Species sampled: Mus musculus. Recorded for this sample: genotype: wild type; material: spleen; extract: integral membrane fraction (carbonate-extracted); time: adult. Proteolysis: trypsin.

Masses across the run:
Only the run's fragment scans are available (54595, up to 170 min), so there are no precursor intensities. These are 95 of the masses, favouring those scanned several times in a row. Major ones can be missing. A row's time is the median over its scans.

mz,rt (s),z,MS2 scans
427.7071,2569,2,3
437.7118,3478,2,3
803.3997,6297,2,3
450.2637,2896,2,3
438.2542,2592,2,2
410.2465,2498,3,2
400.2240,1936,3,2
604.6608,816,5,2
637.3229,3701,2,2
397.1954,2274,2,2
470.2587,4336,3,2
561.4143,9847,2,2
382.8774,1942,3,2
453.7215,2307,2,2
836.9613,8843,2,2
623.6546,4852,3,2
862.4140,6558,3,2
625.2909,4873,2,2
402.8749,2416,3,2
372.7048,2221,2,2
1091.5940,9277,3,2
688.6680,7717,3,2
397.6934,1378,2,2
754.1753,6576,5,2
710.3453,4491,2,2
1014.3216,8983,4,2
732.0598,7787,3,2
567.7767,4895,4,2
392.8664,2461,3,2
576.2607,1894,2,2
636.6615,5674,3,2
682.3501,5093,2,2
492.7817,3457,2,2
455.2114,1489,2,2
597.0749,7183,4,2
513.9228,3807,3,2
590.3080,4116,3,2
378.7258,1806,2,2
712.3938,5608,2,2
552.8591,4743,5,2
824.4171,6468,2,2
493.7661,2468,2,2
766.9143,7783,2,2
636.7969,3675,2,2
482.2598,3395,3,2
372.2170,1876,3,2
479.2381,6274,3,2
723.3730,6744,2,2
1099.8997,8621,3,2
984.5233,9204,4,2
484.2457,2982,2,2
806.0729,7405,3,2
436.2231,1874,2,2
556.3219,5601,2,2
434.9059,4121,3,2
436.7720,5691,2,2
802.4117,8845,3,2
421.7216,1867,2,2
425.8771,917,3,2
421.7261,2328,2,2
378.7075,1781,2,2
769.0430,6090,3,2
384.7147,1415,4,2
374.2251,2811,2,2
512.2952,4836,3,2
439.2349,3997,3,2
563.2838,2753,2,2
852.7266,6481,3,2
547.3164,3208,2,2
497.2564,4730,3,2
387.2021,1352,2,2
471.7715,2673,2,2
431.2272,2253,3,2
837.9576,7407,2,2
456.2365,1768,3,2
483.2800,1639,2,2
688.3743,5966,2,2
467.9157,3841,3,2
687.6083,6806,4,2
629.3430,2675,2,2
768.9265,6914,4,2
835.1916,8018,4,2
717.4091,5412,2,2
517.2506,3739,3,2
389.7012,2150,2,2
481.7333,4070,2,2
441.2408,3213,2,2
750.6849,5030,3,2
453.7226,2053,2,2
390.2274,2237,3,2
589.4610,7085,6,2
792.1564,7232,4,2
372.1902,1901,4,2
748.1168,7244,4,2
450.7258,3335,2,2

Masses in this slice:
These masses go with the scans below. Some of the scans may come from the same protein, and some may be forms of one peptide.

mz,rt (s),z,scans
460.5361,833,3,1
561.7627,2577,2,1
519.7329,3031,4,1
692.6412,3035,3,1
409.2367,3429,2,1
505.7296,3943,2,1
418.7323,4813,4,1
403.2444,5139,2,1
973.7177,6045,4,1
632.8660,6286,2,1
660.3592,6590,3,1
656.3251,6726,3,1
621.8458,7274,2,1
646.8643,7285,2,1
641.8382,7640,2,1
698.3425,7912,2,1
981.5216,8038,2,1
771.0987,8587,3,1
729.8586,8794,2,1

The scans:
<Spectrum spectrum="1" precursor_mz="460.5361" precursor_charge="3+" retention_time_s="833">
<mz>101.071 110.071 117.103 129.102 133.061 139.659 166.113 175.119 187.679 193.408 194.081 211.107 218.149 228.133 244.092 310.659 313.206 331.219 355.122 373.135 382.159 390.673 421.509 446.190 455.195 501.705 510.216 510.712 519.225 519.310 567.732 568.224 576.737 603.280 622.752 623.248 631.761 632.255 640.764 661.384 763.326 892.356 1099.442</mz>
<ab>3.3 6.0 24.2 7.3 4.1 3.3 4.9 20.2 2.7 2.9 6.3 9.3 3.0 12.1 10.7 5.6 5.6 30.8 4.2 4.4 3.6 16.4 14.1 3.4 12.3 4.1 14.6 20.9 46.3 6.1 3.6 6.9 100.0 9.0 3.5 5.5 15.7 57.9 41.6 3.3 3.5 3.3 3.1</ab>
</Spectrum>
Peptide call: VQDQEC(+57.02)SSDRR, probability 99%
Source protein: T-cell differentiation antigen CD6 (Cd6, Q61003)
Assignments: Imm-Q (101.071), y2++ (166.113), y1 (175.119), b2-NH3 (211.107), b2 (228.133), internal QD (244.092), y5++ (310.659), y2-H2O (313.206), y2 (331.219), internal DQE-H2O (355.122), internal DQE (373.135), y6-NH3++ (382.159), y6++ (390.673), y7-H2O++ (446.190), y7++ (455.195), y8-H2O++ (510.216), y8-NH3++ (510.712), y8++ (519.225), y9-H2O++ (567.732), y9-NH3++ (568.224), y9++ (576.737), y5-NH3 (603.280), y10-H2O++ (631.761), y10-NH3++ (632.255), y10++ (640.764), y7-NH3 (892.356)

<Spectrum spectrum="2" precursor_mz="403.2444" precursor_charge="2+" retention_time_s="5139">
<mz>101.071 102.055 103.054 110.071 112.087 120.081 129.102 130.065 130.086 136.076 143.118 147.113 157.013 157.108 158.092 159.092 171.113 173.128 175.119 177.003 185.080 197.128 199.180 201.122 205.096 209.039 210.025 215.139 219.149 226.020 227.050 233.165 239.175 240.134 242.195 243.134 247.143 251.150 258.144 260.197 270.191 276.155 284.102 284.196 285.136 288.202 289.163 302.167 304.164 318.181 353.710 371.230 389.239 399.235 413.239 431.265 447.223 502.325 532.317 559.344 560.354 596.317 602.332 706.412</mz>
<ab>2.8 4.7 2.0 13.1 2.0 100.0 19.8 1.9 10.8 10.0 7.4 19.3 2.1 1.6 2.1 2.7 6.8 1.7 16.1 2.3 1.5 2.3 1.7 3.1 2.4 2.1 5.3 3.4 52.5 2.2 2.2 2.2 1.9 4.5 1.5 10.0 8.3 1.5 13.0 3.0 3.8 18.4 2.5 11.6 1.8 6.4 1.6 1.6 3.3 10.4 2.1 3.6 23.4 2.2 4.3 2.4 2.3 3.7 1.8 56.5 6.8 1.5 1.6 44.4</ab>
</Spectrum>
Peptide call: VFGILEK, probability 99%
Source protein: Phospholipid-transporting ATPase ABCA3 (Abca3, Q8R420)
Assignments: Imm-E (102.055), Imm-F (120.081), y1-H2O (129.102), y1-NH3 (130.086), internal GI-CO (143.118), y1 (147.113), internal GI (171.113), internal FG (205.096), internal LE-CO (215.139), a2 (219.149), internal LE (243.134), b2 (247.143), y2-H2O (258.144), y2 (276.155), internal GIL (284.196), b3 (304.164), internal FGI (318.181), y6++ (353.710), y3-H2O (371.230), y3 (389.239), b4-H2O (399.235), internal GILE (413.239), internal FGIL (431.265), y4 (502.325), y5 (559.344), y6 (706.412)

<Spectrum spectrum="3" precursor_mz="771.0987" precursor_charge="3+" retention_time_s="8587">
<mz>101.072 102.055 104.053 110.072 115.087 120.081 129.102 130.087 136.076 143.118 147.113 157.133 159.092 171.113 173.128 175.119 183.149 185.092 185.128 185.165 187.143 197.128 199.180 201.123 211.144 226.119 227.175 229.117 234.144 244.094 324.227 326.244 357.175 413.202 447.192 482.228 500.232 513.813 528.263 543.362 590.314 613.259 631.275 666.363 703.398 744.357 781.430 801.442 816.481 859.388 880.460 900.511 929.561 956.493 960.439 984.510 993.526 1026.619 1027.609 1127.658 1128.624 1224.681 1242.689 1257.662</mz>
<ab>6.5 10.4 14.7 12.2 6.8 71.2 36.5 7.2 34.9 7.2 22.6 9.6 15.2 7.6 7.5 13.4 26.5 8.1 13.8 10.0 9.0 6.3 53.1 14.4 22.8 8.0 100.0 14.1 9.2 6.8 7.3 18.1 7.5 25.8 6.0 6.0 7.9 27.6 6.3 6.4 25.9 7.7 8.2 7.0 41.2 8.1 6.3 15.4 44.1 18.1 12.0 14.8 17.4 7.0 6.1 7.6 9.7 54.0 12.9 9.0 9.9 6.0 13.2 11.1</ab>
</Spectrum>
Peptide call: ILVPSLDSMLDTPLIINELSK, probability 99%
Source protein: Phospholipid-transporting ATPase ABCA3 (Abca3, Q8R420)
Assignments: Imm-E (102.055), Imm-M (104.053), y1-H2O (129.102), y1-NH3 (130.087), y1 (147.113), internal SL-CO (173.128), internal PL-CO (183.149), internal PS (185.092), internal VP (197.128), a2 (199.180), internal SL (201.123), internal PL (211.144), b2 (227.175), internal LD (229.117), y2 (234.144), internal NE (244.094), internal PLI (324.227), b3 (326.244), internal INE (357.175), internal PSLD (413.202), internal LDSM (447.192), internal PSLDS (500.232), y9++ (513.813), y5 (590.314), internal PSLDSM (631.275), y6 (703.398), y7 (816.481), y8 (929.561), y18++ (993.526), y9 (1026.619), y10 (1127.658), y11-H2O (1224.681), y11 (1242.689)

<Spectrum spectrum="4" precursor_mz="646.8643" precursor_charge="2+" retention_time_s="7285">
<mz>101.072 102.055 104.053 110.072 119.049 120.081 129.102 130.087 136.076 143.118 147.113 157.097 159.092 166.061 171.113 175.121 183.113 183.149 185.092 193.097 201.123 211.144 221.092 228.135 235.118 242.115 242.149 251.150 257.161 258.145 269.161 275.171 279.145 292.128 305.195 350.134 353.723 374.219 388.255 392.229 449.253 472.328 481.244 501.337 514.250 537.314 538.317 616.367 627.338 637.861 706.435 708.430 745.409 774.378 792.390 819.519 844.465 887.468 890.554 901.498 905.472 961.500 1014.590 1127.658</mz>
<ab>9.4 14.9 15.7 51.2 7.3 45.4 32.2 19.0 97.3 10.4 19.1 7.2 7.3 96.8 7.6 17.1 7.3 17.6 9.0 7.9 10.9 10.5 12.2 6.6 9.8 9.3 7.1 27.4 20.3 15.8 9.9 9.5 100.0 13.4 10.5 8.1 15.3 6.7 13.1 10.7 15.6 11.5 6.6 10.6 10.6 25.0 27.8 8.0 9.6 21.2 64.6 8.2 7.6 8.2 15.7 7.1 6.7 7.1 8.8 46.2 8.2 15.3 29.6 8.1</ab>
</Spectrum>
Peptide call: (+27.99)-HLLGVEDLLQK, probability 90%
Source protein: Spectrin beta chain, non-erythrocytic 1 (Sptbn1, Q62261)
Assignments: Imm-Q (101.072), Imm-E (102.055), Imm-H (110.072), y1-H2O (129.102), y1-NH3 (130.087), internal LG-CO (143.118), y1 (147.113), internal GV (157.097), b1 (166.061), internal LG (171.113), internal LQ (242.149), a2 (251.150), y2-H2O (257.161), y2-NH3 (258.145), y2 (275.171), b2 (279.145), b3-H2O (374.219), y3 (388.255), b3 (392.229), b4 (449.253), y4 (501.337), y5 (616.367), parent-H2O++ (637.861), y6 (745.409), b7-H2O (774.378), b7 (792.390), b8-H2O (887.468), y8 (901.498), b8 (905.472), y9 (1014.590), y10 (1127.658)

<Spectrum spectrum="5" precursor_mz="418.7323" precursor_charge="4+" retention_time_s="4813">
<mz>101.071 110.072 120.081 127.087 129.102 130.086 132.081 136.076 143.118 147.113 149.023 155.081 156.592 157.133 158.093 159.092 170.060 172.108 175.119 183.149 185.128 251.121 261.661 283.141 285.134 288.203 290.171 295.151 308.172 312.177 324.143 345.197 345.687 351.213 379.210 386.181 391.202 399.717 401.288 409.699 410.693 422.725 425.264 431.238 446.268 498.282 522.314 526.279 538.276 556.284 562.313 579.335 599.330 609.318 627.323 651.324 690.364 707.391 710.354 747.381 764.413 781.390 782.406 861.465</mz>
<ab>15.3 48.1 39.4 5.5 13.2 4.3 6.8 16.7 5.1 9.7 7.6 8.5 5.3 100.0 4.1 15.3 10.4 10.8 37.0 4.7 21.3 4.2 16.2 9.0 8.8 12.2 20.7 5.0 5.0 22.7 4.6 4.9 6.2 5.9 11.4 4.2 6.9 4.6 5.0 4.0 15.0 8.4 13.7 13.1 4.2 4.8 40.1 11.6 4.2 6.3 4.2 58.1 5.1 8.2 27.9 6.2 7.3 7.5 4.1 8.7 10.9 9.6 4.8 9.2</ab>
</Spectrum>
Peptide call: ALAGLHFTPGQGPIHR, probability 99%
Source protein: T-cell differentiation antigen CD6 (Cd6, Q61003)
Assignments: Imm-Q (101.071), Imm-H (110.072), Imm-F (120.081), internal PG-CO (127.087), internal PG (155.081), y2++ (156.592), a2 (157.133), y1-NH3 (158.093), y1 (175.119), b2 (185.128), y4++ (261.661), internal PGQ (283.141), internal HF (285.134), y5++ (290.171), y2-NH3 (295.151), internal GLH (308.172), y2 (312.177), y6-NH3++ (345.687), internal AGLH (379.210), internal HFT (386.181), y8-NH3++ (422.725), y3 (425.264), y8++ (431.238), y4 (522.314), y5-NH3 (562.313), y5 (579.335), y6-NH3 (690.364), y6 (707.391), y7-NH3 (747.381), y7 (764.413), y8 (861.465)

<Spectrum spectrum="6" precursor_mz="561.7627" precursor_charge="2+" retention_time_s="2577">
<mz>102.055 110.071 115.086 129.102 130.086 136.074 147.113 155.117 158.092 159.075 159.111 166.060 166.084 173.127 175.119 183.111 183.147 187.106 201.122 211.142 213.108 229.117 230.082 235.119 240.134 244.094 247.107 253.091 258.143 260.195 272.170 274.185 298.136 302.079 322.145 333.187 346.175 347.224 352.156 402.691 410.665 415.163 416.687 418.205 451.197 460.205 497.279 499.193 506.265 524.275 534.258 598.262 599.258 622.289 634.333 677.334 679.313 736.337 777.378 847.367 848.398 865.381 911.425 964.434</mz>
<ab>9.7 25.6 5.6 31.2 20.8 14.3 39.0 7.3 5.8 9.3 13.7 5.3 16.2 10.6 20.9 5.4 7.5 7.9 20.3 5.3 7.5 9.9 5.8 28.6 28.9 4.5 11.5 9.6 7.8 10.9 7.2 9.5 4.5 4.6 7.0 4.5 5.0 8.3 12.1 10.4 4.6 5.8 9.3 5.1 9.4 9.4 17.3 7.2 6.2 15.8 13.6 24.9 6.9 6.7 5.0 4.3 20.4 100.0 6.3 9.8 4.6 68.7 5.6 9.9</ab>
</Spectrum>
Peptide call: ASVEGGGFNER, probability 99%
Source protein: Phospholipid-transporting ATPase ABCA3 (Abca3, Q8R420)
Assignments: Imm-E (102.055), y1-NH3 (158.092), b2 (159.075), y1 (175.119), b3-H2O (240.134), internal EGG (244.094), b3 (258.143), y3 (418.205), y5 (622.289), y6 (679.313), y7 (736.337), y8-H2O (847.367), y8 (865.381), y9 (964.434)

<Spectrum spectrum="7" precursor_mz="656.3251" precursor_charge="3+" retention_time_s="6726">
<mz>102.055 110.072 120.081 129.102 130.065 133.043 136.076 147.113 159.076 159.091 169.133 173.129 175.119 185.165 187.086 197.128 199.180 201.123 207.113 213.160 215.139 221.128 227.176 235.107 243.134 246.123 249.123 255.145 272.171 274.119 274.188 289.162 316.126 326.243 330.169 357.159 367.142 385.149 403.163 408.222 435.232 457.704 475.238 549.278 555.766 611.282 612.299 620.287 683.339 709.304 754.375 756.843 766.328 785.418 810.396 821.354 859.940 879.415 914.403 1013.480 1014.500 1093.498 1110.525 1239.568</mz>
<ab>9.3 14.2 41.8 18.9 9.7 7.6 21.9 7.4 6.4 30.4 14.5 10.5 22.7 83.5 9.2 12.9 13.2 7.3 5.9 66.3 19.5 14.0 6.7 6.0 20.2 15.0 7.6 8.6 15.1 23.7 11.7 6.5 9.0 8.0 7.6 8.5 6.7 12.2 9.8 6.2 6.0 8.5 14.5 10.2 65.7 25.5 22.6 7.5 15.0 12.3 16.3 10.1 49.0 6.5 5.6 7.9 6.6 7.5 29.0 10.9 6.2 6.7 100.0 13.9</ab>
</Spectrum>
Peptide call: VLLESWEPVC(+57.02)AAHWNR, probability 99%
Source protein: T-cell differentiation antigen CD6 (Cd6, Q61003)
Assignments: Imm-E (102.055), Imm-H (110.072), Imm-C(cam) (133.043), Imm-W (159.091), internal PV-CO (169.133), y1 (175.119), a2 (185.165), internal PV (197.128), internal LL-CO (199.180), b2 (213.160), internal LE-CO (215.139), internal LL (227.176), internal LE (243.134), internal SW-CO (246.123), internal SW (274.119), y2 (289.162), internal WE (316.126), b3 (326.243), internal PVC(+57.02) (357.159), internal ESW-H2O (385.149), internal ESW (403.163), y7++ (457.704), y3 (475.238), y9++ (555.766), y10-H2O++ (611.282), y4 (612.299), y10++ (620.287), y5 (683.339), y6 (754.375), y12++ (756.843), y7 (914.403), y8 (1013.480), y9-NH3 (1093.498), y9 (1110.525), y10 (1239.568)

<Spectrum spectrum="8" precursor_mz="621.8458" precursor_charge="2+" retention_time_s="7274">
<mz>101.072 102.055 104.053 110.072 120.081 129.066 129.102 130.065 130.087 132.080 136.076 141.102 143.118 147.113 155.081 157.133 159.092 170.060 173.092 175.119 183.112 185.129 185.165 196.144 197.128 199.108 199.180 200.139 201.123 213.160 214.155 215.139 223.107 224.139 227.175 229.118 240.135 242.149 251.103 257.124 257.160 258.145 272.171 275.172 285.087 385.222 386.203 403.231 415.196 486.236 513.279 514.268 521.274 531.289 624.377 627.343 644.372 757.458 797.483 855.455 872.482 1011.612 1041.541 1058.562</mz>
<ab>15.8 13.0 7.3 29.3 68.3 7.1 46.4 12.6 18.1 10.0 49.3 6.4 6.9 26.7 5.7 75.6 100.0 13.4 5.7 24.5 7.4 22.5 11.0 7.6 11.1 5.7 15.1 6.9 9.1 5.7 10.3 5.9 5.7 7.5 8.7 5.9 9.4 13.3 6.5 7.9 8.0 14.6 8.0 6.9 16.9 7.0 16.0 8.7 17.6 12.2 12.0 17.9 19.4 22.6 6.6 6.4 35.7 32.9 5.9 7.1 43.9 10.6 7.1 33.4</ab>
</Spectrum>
Peptide call: AIWDLLQQQK, probability 99%
Source protein: Phospholipid-transporting ATPase ABCA3 (Abca3, Q8R420) (or a close relative)
Assignments: Imm-Q (101.072), y1-H2O (129.102), y1-NH3 (130.087), y1 (147.113), a2 (157.133), Imm-W (159.092), b2 (185.129), internal LL-CO (199.180), internal DL-CO (201.123), internal LQ-CO (214.155), internal LL (227.175), internal DL (229.118), internal LQ (242.149), internal QQ (257.124), y2-H2O (257.160), y2-NH3 (258.145), y2 (275.172), y3-H2O (385.222), y3-NH3 (386.203), y3 (403.231), internal IWD (415.196), b4 (486.236), y4-H2O (513.279), y4-NH3 (514.268), y8-NH3++ (521.274), y4 (531.289), y5-NH3 (627.343), y5 (644.372), y6 (757.458), y7-NH3 (855.455), y7 (872.482), y8-NH3 (1041.541), y8 (1058.562)

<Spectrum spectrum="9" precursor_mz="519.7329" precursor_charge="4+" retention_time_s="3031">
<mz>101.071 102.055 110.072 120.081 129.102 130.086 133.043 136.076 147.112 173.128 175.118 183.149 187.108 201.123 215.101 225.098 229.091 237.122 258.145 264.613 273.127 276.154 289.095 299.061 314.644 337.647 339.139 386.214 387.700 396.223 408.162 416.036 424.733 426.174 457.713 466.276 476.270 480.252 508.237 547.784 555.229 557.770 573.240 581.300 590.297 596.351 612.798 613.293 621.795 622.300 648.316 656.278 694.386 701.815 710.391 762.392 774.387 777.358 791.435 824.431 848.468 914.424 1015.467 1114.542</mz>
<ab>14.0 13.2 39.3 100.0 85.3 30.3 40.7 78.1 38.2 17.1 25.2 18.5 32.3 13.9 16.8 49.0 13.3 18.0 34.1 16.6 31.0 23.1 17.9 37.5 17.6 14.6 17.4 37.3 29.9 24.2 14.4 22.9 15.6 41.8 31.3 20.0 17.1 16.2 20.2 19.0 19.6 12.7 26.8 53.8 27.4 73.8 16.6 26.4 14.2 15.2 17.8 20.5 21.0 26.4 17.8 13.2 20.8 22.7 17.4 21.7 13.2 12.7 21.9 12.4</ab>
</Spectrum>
Peptide call: SHNSFTC(+57.02)QVTHEGDTVEK, probability 99%
Source protein: Ig lambda-2 chain C region (Iglc2, P01844) (or a close relative)
Assignments: Imm-Q (101.071), Imm-E (102.055), Imm-H (110.072), Imm-F (120.081), y1-H2O (129.102), y1-NH3 (130.086), Imm-C(cam) (133.043), y1 (147.112), internal VT-CO (173.128), internal VT (201.123), b2 (225.098), y2-H2O (258.145), y2 (276.154), internal C(+57.02)Q (289.095), b6++ (337.647), b3 (339.139), b4-H2O (408.162), b4 (426.174), y8++ (457.713), y4 (476.270), y9++ (508.237), b5-H2O (555.229), y10++ (557.770), b5 (573.240), y11-H2O++ (612.798), y11-NH3++ (613.293), y11++ (621.795), y11++ 13C (622.300), y6 (648.316), b6-H2O (656.278), y12++ (701.815), y7 (777.358), y8 (914.424), y9 (1015.467), y10 (1114.542)

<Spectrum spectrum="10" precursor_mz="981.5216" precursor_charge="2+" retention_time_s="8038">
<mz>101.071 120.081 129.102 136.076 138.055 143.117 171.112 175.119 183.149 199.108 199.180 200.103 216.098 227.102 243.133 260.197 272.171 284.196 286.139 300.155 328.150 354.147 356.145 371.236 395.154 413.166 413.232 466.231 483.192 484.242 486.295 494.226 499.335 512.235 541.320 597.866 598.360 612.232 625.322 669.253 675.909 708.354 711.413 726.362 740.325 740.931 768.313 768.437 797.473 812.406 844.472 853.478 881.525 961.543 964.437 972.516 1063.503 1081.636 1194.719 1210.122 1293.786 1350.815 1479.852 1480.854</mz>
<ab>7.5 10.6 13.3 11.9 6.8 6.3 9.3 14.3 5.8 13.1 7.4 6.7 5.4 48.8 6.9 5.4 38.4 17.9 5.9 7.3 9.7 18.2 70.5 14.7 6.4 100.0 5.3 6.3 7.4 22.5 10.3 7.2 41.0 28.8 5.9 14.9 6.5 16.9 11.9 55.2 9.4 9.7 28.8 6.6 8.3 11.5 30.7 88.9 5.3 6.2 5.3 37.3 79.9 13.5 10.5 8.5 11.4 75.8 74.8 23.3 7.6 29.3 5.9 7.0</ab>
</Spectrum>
Peptide call: C(+39.99)IPEEGVLTVLGPDKVPR, probability 75%
Source protein: Kynurenine 3-monooxygenase (Kmo, Q91WN4), if the peptide is right
Assignments: internal LG-CO (143.117), internal LG (171.112), y1 (175.119), internal PE-CO (199.108), internal PE (227.102), y2 (272.171), internal EGV (286.139), b3 (354.147), internal PEE (356.145), y3 (371.236), internal PEEG (413.166), b4 (483.192), y4 (499.335), internal PEEGV (512.235), y10++ (541.320), y11++ (597.866), b5 (612.232), internal PEEGVL (625.322), b6 (669.253), y13++ (675.909), y6 (711.413), y7 (768.437), y16-H2O++ (844.472), y16++ (853.478), y8 (881.525), b9-H2O (964.437), parent-H2O++ (972.516), b10-H2O (1063.503), y10 (1081.636), y11 (1194.719), y12 (1293.786), y13 (1350.815), y14 (1479.852), y14 13C (1480.854)

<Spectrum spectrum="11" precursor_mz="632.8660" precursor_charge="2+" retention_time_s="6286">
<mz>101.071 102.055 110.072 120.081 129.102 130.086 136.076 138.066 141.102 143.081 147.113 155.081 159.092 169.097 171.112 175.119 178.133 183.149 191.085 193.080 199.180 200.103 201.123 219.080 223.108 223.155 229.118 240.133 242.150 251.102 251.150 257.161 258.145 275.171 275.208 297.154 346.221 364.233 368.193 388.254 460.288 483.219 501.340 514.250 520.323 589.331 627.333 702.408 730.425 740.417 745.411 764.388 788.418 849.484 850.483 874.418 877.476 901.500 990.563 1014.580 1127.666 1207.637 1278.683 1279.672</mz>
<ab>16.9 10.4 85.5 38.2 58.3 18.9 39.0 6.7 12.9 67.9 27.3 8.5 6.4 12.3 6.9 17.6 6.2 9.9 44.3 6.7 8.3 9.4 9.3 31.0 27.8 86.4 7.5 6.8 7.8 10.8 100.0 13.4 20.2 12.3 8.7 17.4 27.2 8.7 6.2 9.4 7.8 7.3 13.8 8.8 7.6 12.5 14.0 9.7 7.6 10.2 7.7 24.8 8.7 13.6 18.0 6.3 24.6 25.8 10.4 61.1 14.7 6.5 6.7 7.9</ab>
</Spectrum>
Compared with scan 4, the neutral mass is about 28.00 Da lighter. Shared peaks include that scan's y1, y2, y3, y4, y6, y8, y9 and y10. Moved by the same mass: that scan's b2 to 251.150, b3 to 364.233, b7 to 764.388, b8 to 877.476.
Peptide call: HLLGVEDLLQK, probability 99%
Source protein: Spectrin beta chain, non-erythrocytic 1 (Sptbn1, Q62261)
Assignments: Imm-Q (101.071), Imm-E (102.055), Imm-H (110.072), y1-H2O (129.102), y1-NH3 (130.086), y1 (147.113), internal LG (171.112), internal VE-CO (201.123), a2 (223.155), internal VE (229.118), internal LQ (242.150), b2 (251.150), y2-H2O (257.161), y2-NH3 (258.145), y2 (275.171), b3-H2O (346.221), b3 (364.233), y3 (388.254), y4 (501.340), b5 (520.323), y6 (745.411), b7 (764.388), b8 (877.476), y8 (901.500), b9 (990.563), y9 (1014.580), y10 (1127.666)
Further peaks fit a co-eluting peptide: SMTPAQADLEFLENAKK/3 at m/z 631.65, with b2 (219.080), y2 (275.208), y4 (460.288), y5 (589.331), y6 (702.408), y7 (849.484)

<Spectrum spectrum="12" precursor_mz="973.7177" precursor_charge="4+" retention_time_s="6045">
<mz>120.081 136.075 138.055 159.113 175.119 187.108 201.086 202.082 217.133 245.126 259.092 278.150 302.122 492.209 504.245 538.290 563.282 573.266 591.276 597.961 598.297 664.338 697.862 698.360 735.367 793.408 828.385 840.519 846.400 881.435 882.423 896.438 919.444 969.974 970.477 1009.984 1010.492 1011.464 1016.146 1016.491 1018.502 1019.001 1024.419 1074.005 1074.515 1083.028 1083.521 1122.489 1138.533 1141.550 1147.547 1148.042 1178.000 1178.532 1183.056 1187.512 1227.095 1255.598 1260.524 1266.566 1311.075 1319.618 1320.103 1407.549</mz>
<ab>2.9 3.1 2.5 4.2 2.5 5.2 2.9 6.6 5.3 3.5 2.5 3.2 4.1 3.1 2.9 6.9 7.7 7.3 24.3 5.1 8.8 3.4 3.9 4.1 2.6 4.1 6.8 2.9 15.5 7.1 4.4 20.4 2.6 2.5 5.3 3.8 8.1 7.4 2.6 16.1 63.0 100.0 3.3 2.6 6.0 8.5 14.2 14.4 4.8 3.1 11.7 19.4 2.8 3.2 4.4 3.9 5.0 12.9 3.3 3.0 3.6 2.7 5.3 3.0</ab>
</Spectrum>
Peptide call: SPSYGVPSAPPTLEGSAEEPFPGGGEGPRPGPSSEQLNR, probability 90%
Source protein: Mitochondrial outer membrane protein SLC25A46 (Slc25a46, Q9CQS4)
Assignments: Imm-F (120.081), Imm-Y (136.075), y1 (175.119), internal AE (201.086), internal PF-CO (217.133), internal PF (245.126), internal EE (259.092), b5 (492.209), internal PSYGV (504.245), internal PPTLE (538.290), a6 (563.282), b6-H2O (573.266), b6 (591.276), y18+++ (597.961), y18+++ 13C (598.297), y13++ (697.862), y13++ 13C (698.360), b9-H2O (828.385), b9 (846.400), y18++ (896.438), y19++ (969.974), y19++ 13C (970.477), y20-NH3++ (1009.984), y20-NH3++ 13C (1010.492), y30+++ (1016.146), y20++ (1018.502), y20++ 13C (1019.001), y21-H2O++ (1074.005), y21-NH3++ (1074.515), y21++ (1083.028), y21++ 13C (1083.521), y22-H2O++ (1138.533), b12 (1141.550), y22++ (1147.547), y22++ 13C (1148.042), y23++ (1183.056), y26++ (1319.618)

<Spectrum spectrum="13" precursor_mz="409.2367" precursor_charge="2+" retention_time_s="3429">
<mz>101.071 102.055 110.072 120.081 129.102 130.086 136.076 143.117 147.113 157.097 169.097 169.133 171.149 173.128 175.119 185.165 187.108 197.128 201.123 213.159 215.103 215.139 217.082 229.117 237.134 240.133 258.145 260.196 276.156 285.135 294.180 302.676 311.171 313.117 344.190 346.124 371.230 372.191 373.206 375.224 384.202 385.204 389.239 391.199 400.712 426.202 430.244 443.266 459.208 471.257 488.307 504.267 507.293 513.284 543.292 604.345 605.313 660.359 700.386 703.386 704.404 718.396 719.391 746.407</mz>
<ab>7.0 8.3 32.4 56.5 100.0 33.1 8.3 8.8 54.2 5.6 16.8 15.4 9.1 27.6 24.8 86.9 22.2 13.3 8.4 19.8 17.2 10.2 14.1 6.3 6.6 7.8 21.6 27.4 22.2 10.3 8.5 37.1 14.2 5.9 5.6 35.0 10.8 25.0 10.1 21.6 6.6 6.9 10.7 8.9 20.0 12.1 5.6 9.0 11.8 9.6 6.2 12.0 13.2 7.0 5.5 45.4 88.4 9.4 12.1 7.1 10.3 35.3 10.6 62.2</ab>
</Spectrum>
Peptide call: VLTDELK, probability 99%
Source protein: Transforming growth factor-beta-induced protein ig-h3 (Tgfbi, P82198)
Assignments: Imm-E (102.055), y1-H2O (129.102), y1-NH3 (130.086), y1 (147.113), a2 (185.165), b2 (213.159), y2 (260.196), internal TDE (346.124), y3-H2O (371.230), y3 (389.239), internal LTDE (459.208), y4 (504.267), y5 (605.313), y6-H2O (700.386), y6 (718.396)

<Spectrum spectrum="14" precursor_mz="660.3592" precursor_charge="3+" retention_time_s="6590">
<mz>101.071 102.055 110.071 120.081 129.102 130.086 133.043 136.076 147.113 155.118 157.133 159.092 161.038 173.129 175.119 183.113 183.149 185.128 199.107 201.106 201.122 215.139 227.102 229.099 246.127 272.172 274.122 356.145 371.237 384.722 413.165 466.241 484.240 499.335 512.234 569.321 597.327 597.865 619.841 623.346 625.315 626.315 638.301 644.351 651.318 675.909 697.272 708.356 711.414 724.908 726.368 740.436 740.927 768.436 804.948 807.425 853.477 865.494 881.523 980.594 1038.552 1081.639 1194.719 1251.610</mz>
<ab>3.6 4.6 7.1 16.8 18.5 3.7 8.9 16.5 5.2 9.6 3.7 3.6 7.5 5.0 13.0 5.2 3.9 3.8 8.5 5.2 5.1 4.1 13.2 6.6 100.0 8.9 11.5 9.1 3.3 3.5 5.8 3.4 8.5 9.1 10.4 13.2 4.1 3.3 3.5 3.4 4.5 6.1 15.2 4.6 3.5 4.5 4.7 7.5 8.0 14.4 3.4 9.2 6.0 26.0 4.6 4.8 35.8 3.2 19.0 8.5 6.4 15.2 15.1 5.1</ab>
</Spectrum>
Peptide call: C(+57.02)IPEEGVLTVLGPDKVPR, probability 99%
Source protein: Kynurenine 3-monooxygenase (Kmo, Q91WN4)
Assignments: Imm-E (102.055), a1 (133.043), internal TV-CO (173.129), y1 (175.119), internal TV-H2O (183.113), internal PE-CO (199.107), internal TV (201.122), internal LT (215.139), internal PE (227.102), a2 (246.127), y2 (272.172), b2 (274.122), internal PEE (356.145), y3 (371.237), y7++ (384.722), internal PEEG (413.165), y4 (499.335), internal PEEGV (512.234), y16+++ (569.321), y11++ (597.865), internal PEEGVL (625.315), y13++ (675.909), y6 (711.414), y14++ (740.436), y7 (768.436), y15++ (804.948), y16++ (853.477), y8 (881.523), y9 (980.594), y10 (1081.639), y11 (1194.719)

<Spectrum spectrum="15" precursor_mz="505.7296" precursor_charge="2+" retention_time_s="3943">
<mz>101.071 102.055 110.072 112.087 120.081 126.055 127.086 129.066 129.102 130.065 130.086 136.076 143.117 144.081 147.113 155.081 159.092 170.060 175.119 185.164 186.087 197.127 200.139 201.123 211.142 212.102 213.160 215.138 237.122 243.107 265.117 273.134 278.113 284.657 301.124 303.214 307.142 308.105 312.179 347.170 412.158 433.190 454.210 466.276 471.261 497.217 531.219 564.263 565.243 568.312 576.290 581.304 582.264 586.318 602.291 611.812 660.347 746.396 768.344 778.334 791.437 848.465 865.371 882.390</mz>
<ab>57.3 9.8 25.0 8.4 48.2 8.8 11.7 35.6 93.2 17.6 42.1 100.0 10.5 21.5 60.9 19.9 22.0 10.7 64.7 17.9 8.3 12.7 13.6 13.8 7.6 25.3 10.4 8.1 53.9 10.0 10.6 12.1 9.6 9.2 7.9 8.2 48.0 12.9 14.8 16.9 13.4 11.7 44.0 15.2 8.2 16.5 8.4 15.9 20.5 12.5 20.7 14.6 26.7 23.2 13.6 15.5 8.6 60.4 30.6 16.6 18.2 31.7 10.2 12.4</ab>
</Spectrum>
Peptide call: GANWQFC(+57.02)K, probability 99%
Source protein: T-cell differentiation antigen CD6 (Cd6, Q61003)
Assignments: a2 (101.071), Imm-F (120.081), b2 (129.066), y1-H2O (129.102), y1-NH3 (130.086), y1 (147.113), Imm-W (159.092), b3 (243.107), y2 (307.142), b4-NH3 (412.158), y6-NH3++ (433.190), y3 (454.210), parent-NH3++ (497.217), y4-NH3 (565.243), y4 (582.264), y5 (768.344), y6-NH3 (865.371), y6 (882.390)
Further peaks fit a co-eluting peptide: VKQDMPPPGGYGPIDYKR/4 at m/z 505.26, with y1 (175.119), y2 (303.214), y3 (466.276), y4 (581.304), b5 (602.291), y6 (791.437), y7 (848.465)

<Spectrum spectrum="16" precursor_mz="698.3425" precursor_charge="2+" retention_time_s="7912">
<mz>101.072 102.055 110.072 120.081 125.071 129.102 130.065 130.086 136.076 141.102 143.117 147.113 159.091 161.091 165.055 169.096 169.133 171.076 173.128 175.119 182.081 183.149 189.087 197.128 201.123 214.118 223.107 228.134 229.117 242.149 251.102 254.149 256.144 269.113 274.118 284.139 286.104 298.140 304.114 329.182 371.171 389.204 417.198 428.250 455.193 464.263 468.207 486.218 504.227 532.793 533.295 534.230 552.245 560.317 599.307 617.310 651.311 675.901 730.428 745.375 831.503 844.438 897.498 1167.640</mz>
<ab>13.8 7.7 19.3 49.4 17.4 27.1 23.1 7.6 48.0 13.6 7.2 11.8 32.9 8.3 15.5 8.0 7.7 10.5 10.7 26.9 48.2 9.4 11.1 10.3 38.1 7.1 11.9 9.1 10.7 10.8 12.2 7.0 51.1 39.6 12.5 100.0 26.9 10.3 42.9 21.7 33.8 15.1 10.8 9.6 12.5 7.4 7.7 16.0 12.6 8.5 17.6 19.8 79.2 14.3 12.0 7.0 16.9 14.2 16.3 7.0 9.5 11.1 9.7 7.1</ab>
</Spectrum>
Peptide call: STDISLQVPWSY, probability 99%
Source protein: Kynurenine 3-monooxygenase (Kmo, Q91WN4)
Assignments: Imm-Q (101.072), Imm-Y (136.076), Imm-W (159.091), a2 (161.091), b2-H2O (171.076), y1 (182.081), b2 (189.087), y2-H2O (251.102), y2 (269.113), b3-H2O (286.104), b3 (304.114), internal SLQ (329.182), internal PWS (371.171), a4 (389.204), b4 (417.198), internal SLQV (428.250), y3 (455.193), b5-H2O (486.218), b5 (504.227), y4-H2O (534.230), y4 (552.245), b6-H2O (599.307), b6 (617.310), y5 (651.311), b7 (745.375), b8 (844.438)

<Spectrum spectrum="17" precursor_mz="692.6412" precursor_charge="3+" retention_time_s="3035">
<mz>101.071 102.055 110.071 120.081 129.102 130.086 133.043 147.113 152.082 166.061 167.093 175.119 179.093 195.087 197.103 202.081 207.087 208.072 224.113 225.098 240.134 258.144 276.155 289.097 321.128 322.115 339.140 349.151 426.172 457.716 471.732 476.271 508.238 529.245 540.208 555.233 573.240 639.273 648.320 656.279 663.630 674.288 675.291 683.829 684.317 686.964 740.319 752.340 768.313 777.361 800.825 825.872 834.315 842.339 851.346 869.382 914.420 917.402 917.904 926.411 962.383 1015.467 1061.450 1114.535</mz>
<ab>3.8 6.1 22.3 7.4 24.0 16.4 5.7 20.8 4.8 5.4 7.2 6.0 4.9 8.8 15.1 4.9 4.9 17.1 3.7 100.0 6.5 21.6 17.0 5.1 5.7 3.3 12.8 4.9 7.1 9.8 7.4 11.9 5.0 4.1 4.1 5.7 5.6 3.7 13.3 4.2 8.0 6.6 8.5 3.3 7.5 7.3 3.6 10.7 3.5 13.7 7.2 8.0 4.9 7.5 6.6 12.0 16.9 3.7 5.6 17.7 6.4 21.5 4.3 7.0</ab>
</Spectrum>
The same neutral mass as scan 9, in a different charge state and at about the same time. The peaks in common include that scan's y4, y6, y7, y8, y8++, y9, y9++ and y10.
Peptide call: SHNSFTC(+57.02)QVTHEGDTVEK, probability 99%
Source protein: Ig lambda-2 chain C region (Iglc2, P01844) (or a close relative)
Assignments: Imm-Q (101.071), Imm-E (102.055), Imm-H (110.071), Imm-F (120.081), y1-H2O (129.102), y1-NH3 (130.086), Imm-C(cam) (133.043), y1 (147.113), a2 (197.103), internal NS (202.081), b2-H2O (207.087), b2 (225.098), y2-H2O (258.144), y2 (276.155), internal C(+57.02)Q (289.097), b3-H2O (321.128), b3-NH3 (322.115), b3 (339.140), internal NSF (349.151), b4 (426.172), y8++ (457.716), y4 (476.271), y9++ (508.238), b5-H2O (555.233), b5 (573.240), y6 (648.320), b6-H2O (656.279), y17+++ (663.630), b6 (674.288), parent-NH3+++ (686.964), y13++ (752.340), y7 (777.361), b14++ (800.825), y14++ (825.872), b7 (834.315), b15-H2O++ (842.339), b15++ (851.346), y15++ (869.382), y8 (914.420), y16-H2O++ (917.402), y16-NH3++ (917.904), y16++ (926.411), b8 (962.383), y9 (1015.467), b9 (1061.450), y10 (1114.535)

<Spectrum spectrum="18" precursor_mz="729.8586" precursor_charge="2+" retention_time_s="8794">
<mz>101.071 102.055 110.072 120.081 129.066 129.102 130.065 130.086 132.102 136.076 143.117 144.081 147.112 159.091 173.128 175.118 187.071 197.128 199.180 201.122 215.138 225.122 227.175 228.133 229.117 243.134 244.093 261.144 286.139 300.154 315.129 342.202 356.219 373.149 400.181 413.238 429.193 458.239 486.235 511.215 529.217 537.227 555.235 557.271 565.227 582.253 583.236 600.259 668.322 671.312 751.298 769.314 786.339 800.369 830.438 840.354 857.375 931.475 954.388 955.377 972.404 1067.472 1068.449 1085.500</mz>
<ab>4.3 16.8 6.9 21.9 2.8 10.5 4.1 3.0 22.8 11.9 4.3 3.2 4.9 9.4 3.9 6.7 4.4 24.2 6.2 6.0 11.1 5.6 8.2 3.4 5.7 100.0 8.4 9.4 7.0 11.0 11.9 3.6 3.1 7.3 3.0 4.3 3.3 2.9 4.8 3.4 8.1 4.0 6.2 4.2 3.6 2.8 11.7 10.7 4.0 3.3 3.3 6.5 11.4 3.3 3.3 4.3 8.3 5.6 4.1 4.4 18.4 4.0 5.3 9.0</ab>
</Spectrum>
Peptide call: DGLNEAWADLLEL, probability 99%
Source protein: Spectrin beta chain, non-erythrocytic 1 (Sptbn1, Q62261)
Assignments: Imm-E (102.055), y1 (132.102), Imm-W (159.091), internal AD (187.071), internal LL-CO (199.180), internal DL-CO (201.122), internal LL (227.175), internal LN (228.133), internal DL (229.117), y2-H2O (243.134), internal NE (244.093), y2 (261.144), b3 (286.139), internal ADL (300.154), internal NEA (315.129), internal DLL (342.202), y3-H2O (356.219), internal WAD (373.149), b4 (400.181), internal ADLL (413.238), internal WADL (486.235), b5-H2O (511.215), b5 (529.217), b6-H2O (582.253), b6-NH3 (583.236), b6 (600.259), b7-NH3 (769.314), b7 (786.339), b8-NH3 (840.354), b8 (857.375), b9-H2O (954.388), b9-NH3 (955.377), b9 (972.404), b10-H2O (1067.472), b10-NH3 (1068.449)

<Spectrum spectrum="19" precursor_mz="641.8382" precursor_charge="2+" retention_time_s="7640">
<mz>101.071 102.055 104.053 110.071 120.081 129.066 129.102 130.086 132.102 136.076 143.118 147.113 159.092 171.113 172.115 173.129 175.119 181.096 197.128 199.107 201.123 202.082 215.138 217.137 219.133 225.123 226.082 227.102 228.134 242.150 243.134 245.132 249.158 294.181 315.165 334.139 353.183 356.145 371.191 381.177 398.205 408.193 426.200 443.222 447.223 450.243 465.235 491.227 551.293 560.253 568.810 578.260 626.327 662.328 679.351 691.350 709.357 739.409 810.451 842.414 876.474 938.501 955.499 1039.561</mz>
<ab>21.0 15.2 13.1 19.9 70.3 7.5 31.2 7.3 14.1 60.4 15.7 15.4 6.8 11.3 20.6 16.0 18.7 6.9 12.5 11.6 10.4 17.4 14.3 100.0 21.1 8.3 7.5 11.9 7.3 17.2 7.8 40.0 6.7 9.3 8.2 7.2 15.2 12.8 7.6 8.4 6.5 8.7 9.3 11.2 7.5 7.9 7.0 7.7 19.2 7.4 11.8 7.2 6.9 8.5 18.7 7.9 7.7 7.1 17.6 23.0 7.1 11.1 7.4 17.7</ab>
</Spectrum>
Peptide call: MIYSTLLQNSI, probability 99%
Source protein: Mitochondrial outer membrane protein SLC25A46 (Slc25a46, Q9CQS4)
Assignments: Imm-Q (101.071), Imm-M (104.053), y1 (132.102), Imm-Y (136.076), y2-H2O (201.123), a2 (217.137), y2 (219.133), b2 (245.132), y3-H2O (315.165), b3 (408.193), y4-H2O (443.222), internal IYST (465.235), b5-H2O (578.260), b6-H2O (691.350), b6 (709.357)

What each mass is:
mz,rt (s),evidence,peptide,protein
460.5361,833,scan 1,VQDQEC(+57.02)SSDRR,Cd6
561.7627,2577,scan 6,ASVEGGGFNER,Abca3
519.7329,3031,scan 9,SHNSFTC(+57.02)QVTHEGDTVEK,Iglc2 (or a close relative)
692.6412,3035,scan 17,SHNSFTC(+57.02)QVTHEGDTVEK,Iglc2 (or a close relative)
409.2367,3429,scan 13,VLTDELK,Tgfbi
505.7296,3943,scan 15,GANWQFC(+57.02)K,Cd6
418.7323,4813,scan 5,ALAGLHFTPGQGPIHR,Cd6
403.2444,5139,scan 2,VFGILEK,Abca3
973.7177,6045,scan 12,SPSYGVPSAPPTLEGSAEEPFPGGGEGPRPGPSSEQLNR,Slc25a46
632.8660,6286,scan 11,HLLGVEDLLQK,Sptbn1
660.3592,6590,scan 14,C(+57.02)IPEEGVLTVLGPDKVPR,Kmo
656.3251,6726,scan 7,VLLESWEPVC(+57.02)AAHWNR,Cd6
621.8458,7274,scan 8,AIWDLLQQQK,Abca3 (or a close relative)
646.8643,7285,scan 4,(+27.99)-HLLGVEDLLQK,Sptbn1
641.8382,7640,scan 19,MIYSTLLQNSI,Slc25a46
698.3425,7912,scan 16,STDISLQVPWSY,Kmo
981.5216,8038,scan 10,C(+39.99)IPEEGVLTVLGPDKVPR (uncertain),"Kmo, if the peptide is right"
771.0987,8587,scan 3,ILVPSLDSMLDTPLIINELSK,Abca3
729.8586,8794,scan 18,DGLNEAWADLLEL,Sptbn1

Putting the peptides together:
- Scans 1, 5, 7 and 15: 4 peptides of T-cell differentiation antigen CD6 (Cd6, Q61003). These scans cover residues 60-75, 130-148 and 209-224 of its 665 residues.
- Scans 2, 3, 6 and 8: 4 peptides of Phospholipid-transporting ATPase ABCA3 (Abca3, Q8R420). These scans cover residues 702-711, 1012-1022, 1368-1388 and 1662-1668 of its 1704 residues. 1 of the peptides could also come from a close relative.
- Scans 4, 11 and 18: 2 peptides of Spectrin beta chain, non-erythrocytic 1 (Sptbn1, Q62261). These scans cover residues 559-569 and 1781-1793 of its 2363 residues.
- Scans 12 and 19: 2 peptides of Mitochondrial outer membrane protein SLC25A46 (Slc25a46, Q9CQS4). These scans cover residues 61-99 and 408-418 of its 418 residues.
- Scans 14 and 16: 2 peptides of Kynurenine 3-monooxygenase (Kmo, Q91WN4). These scans cover residues 139-156 and 468-479 of its 479 residues. Scan 10 may belong here too.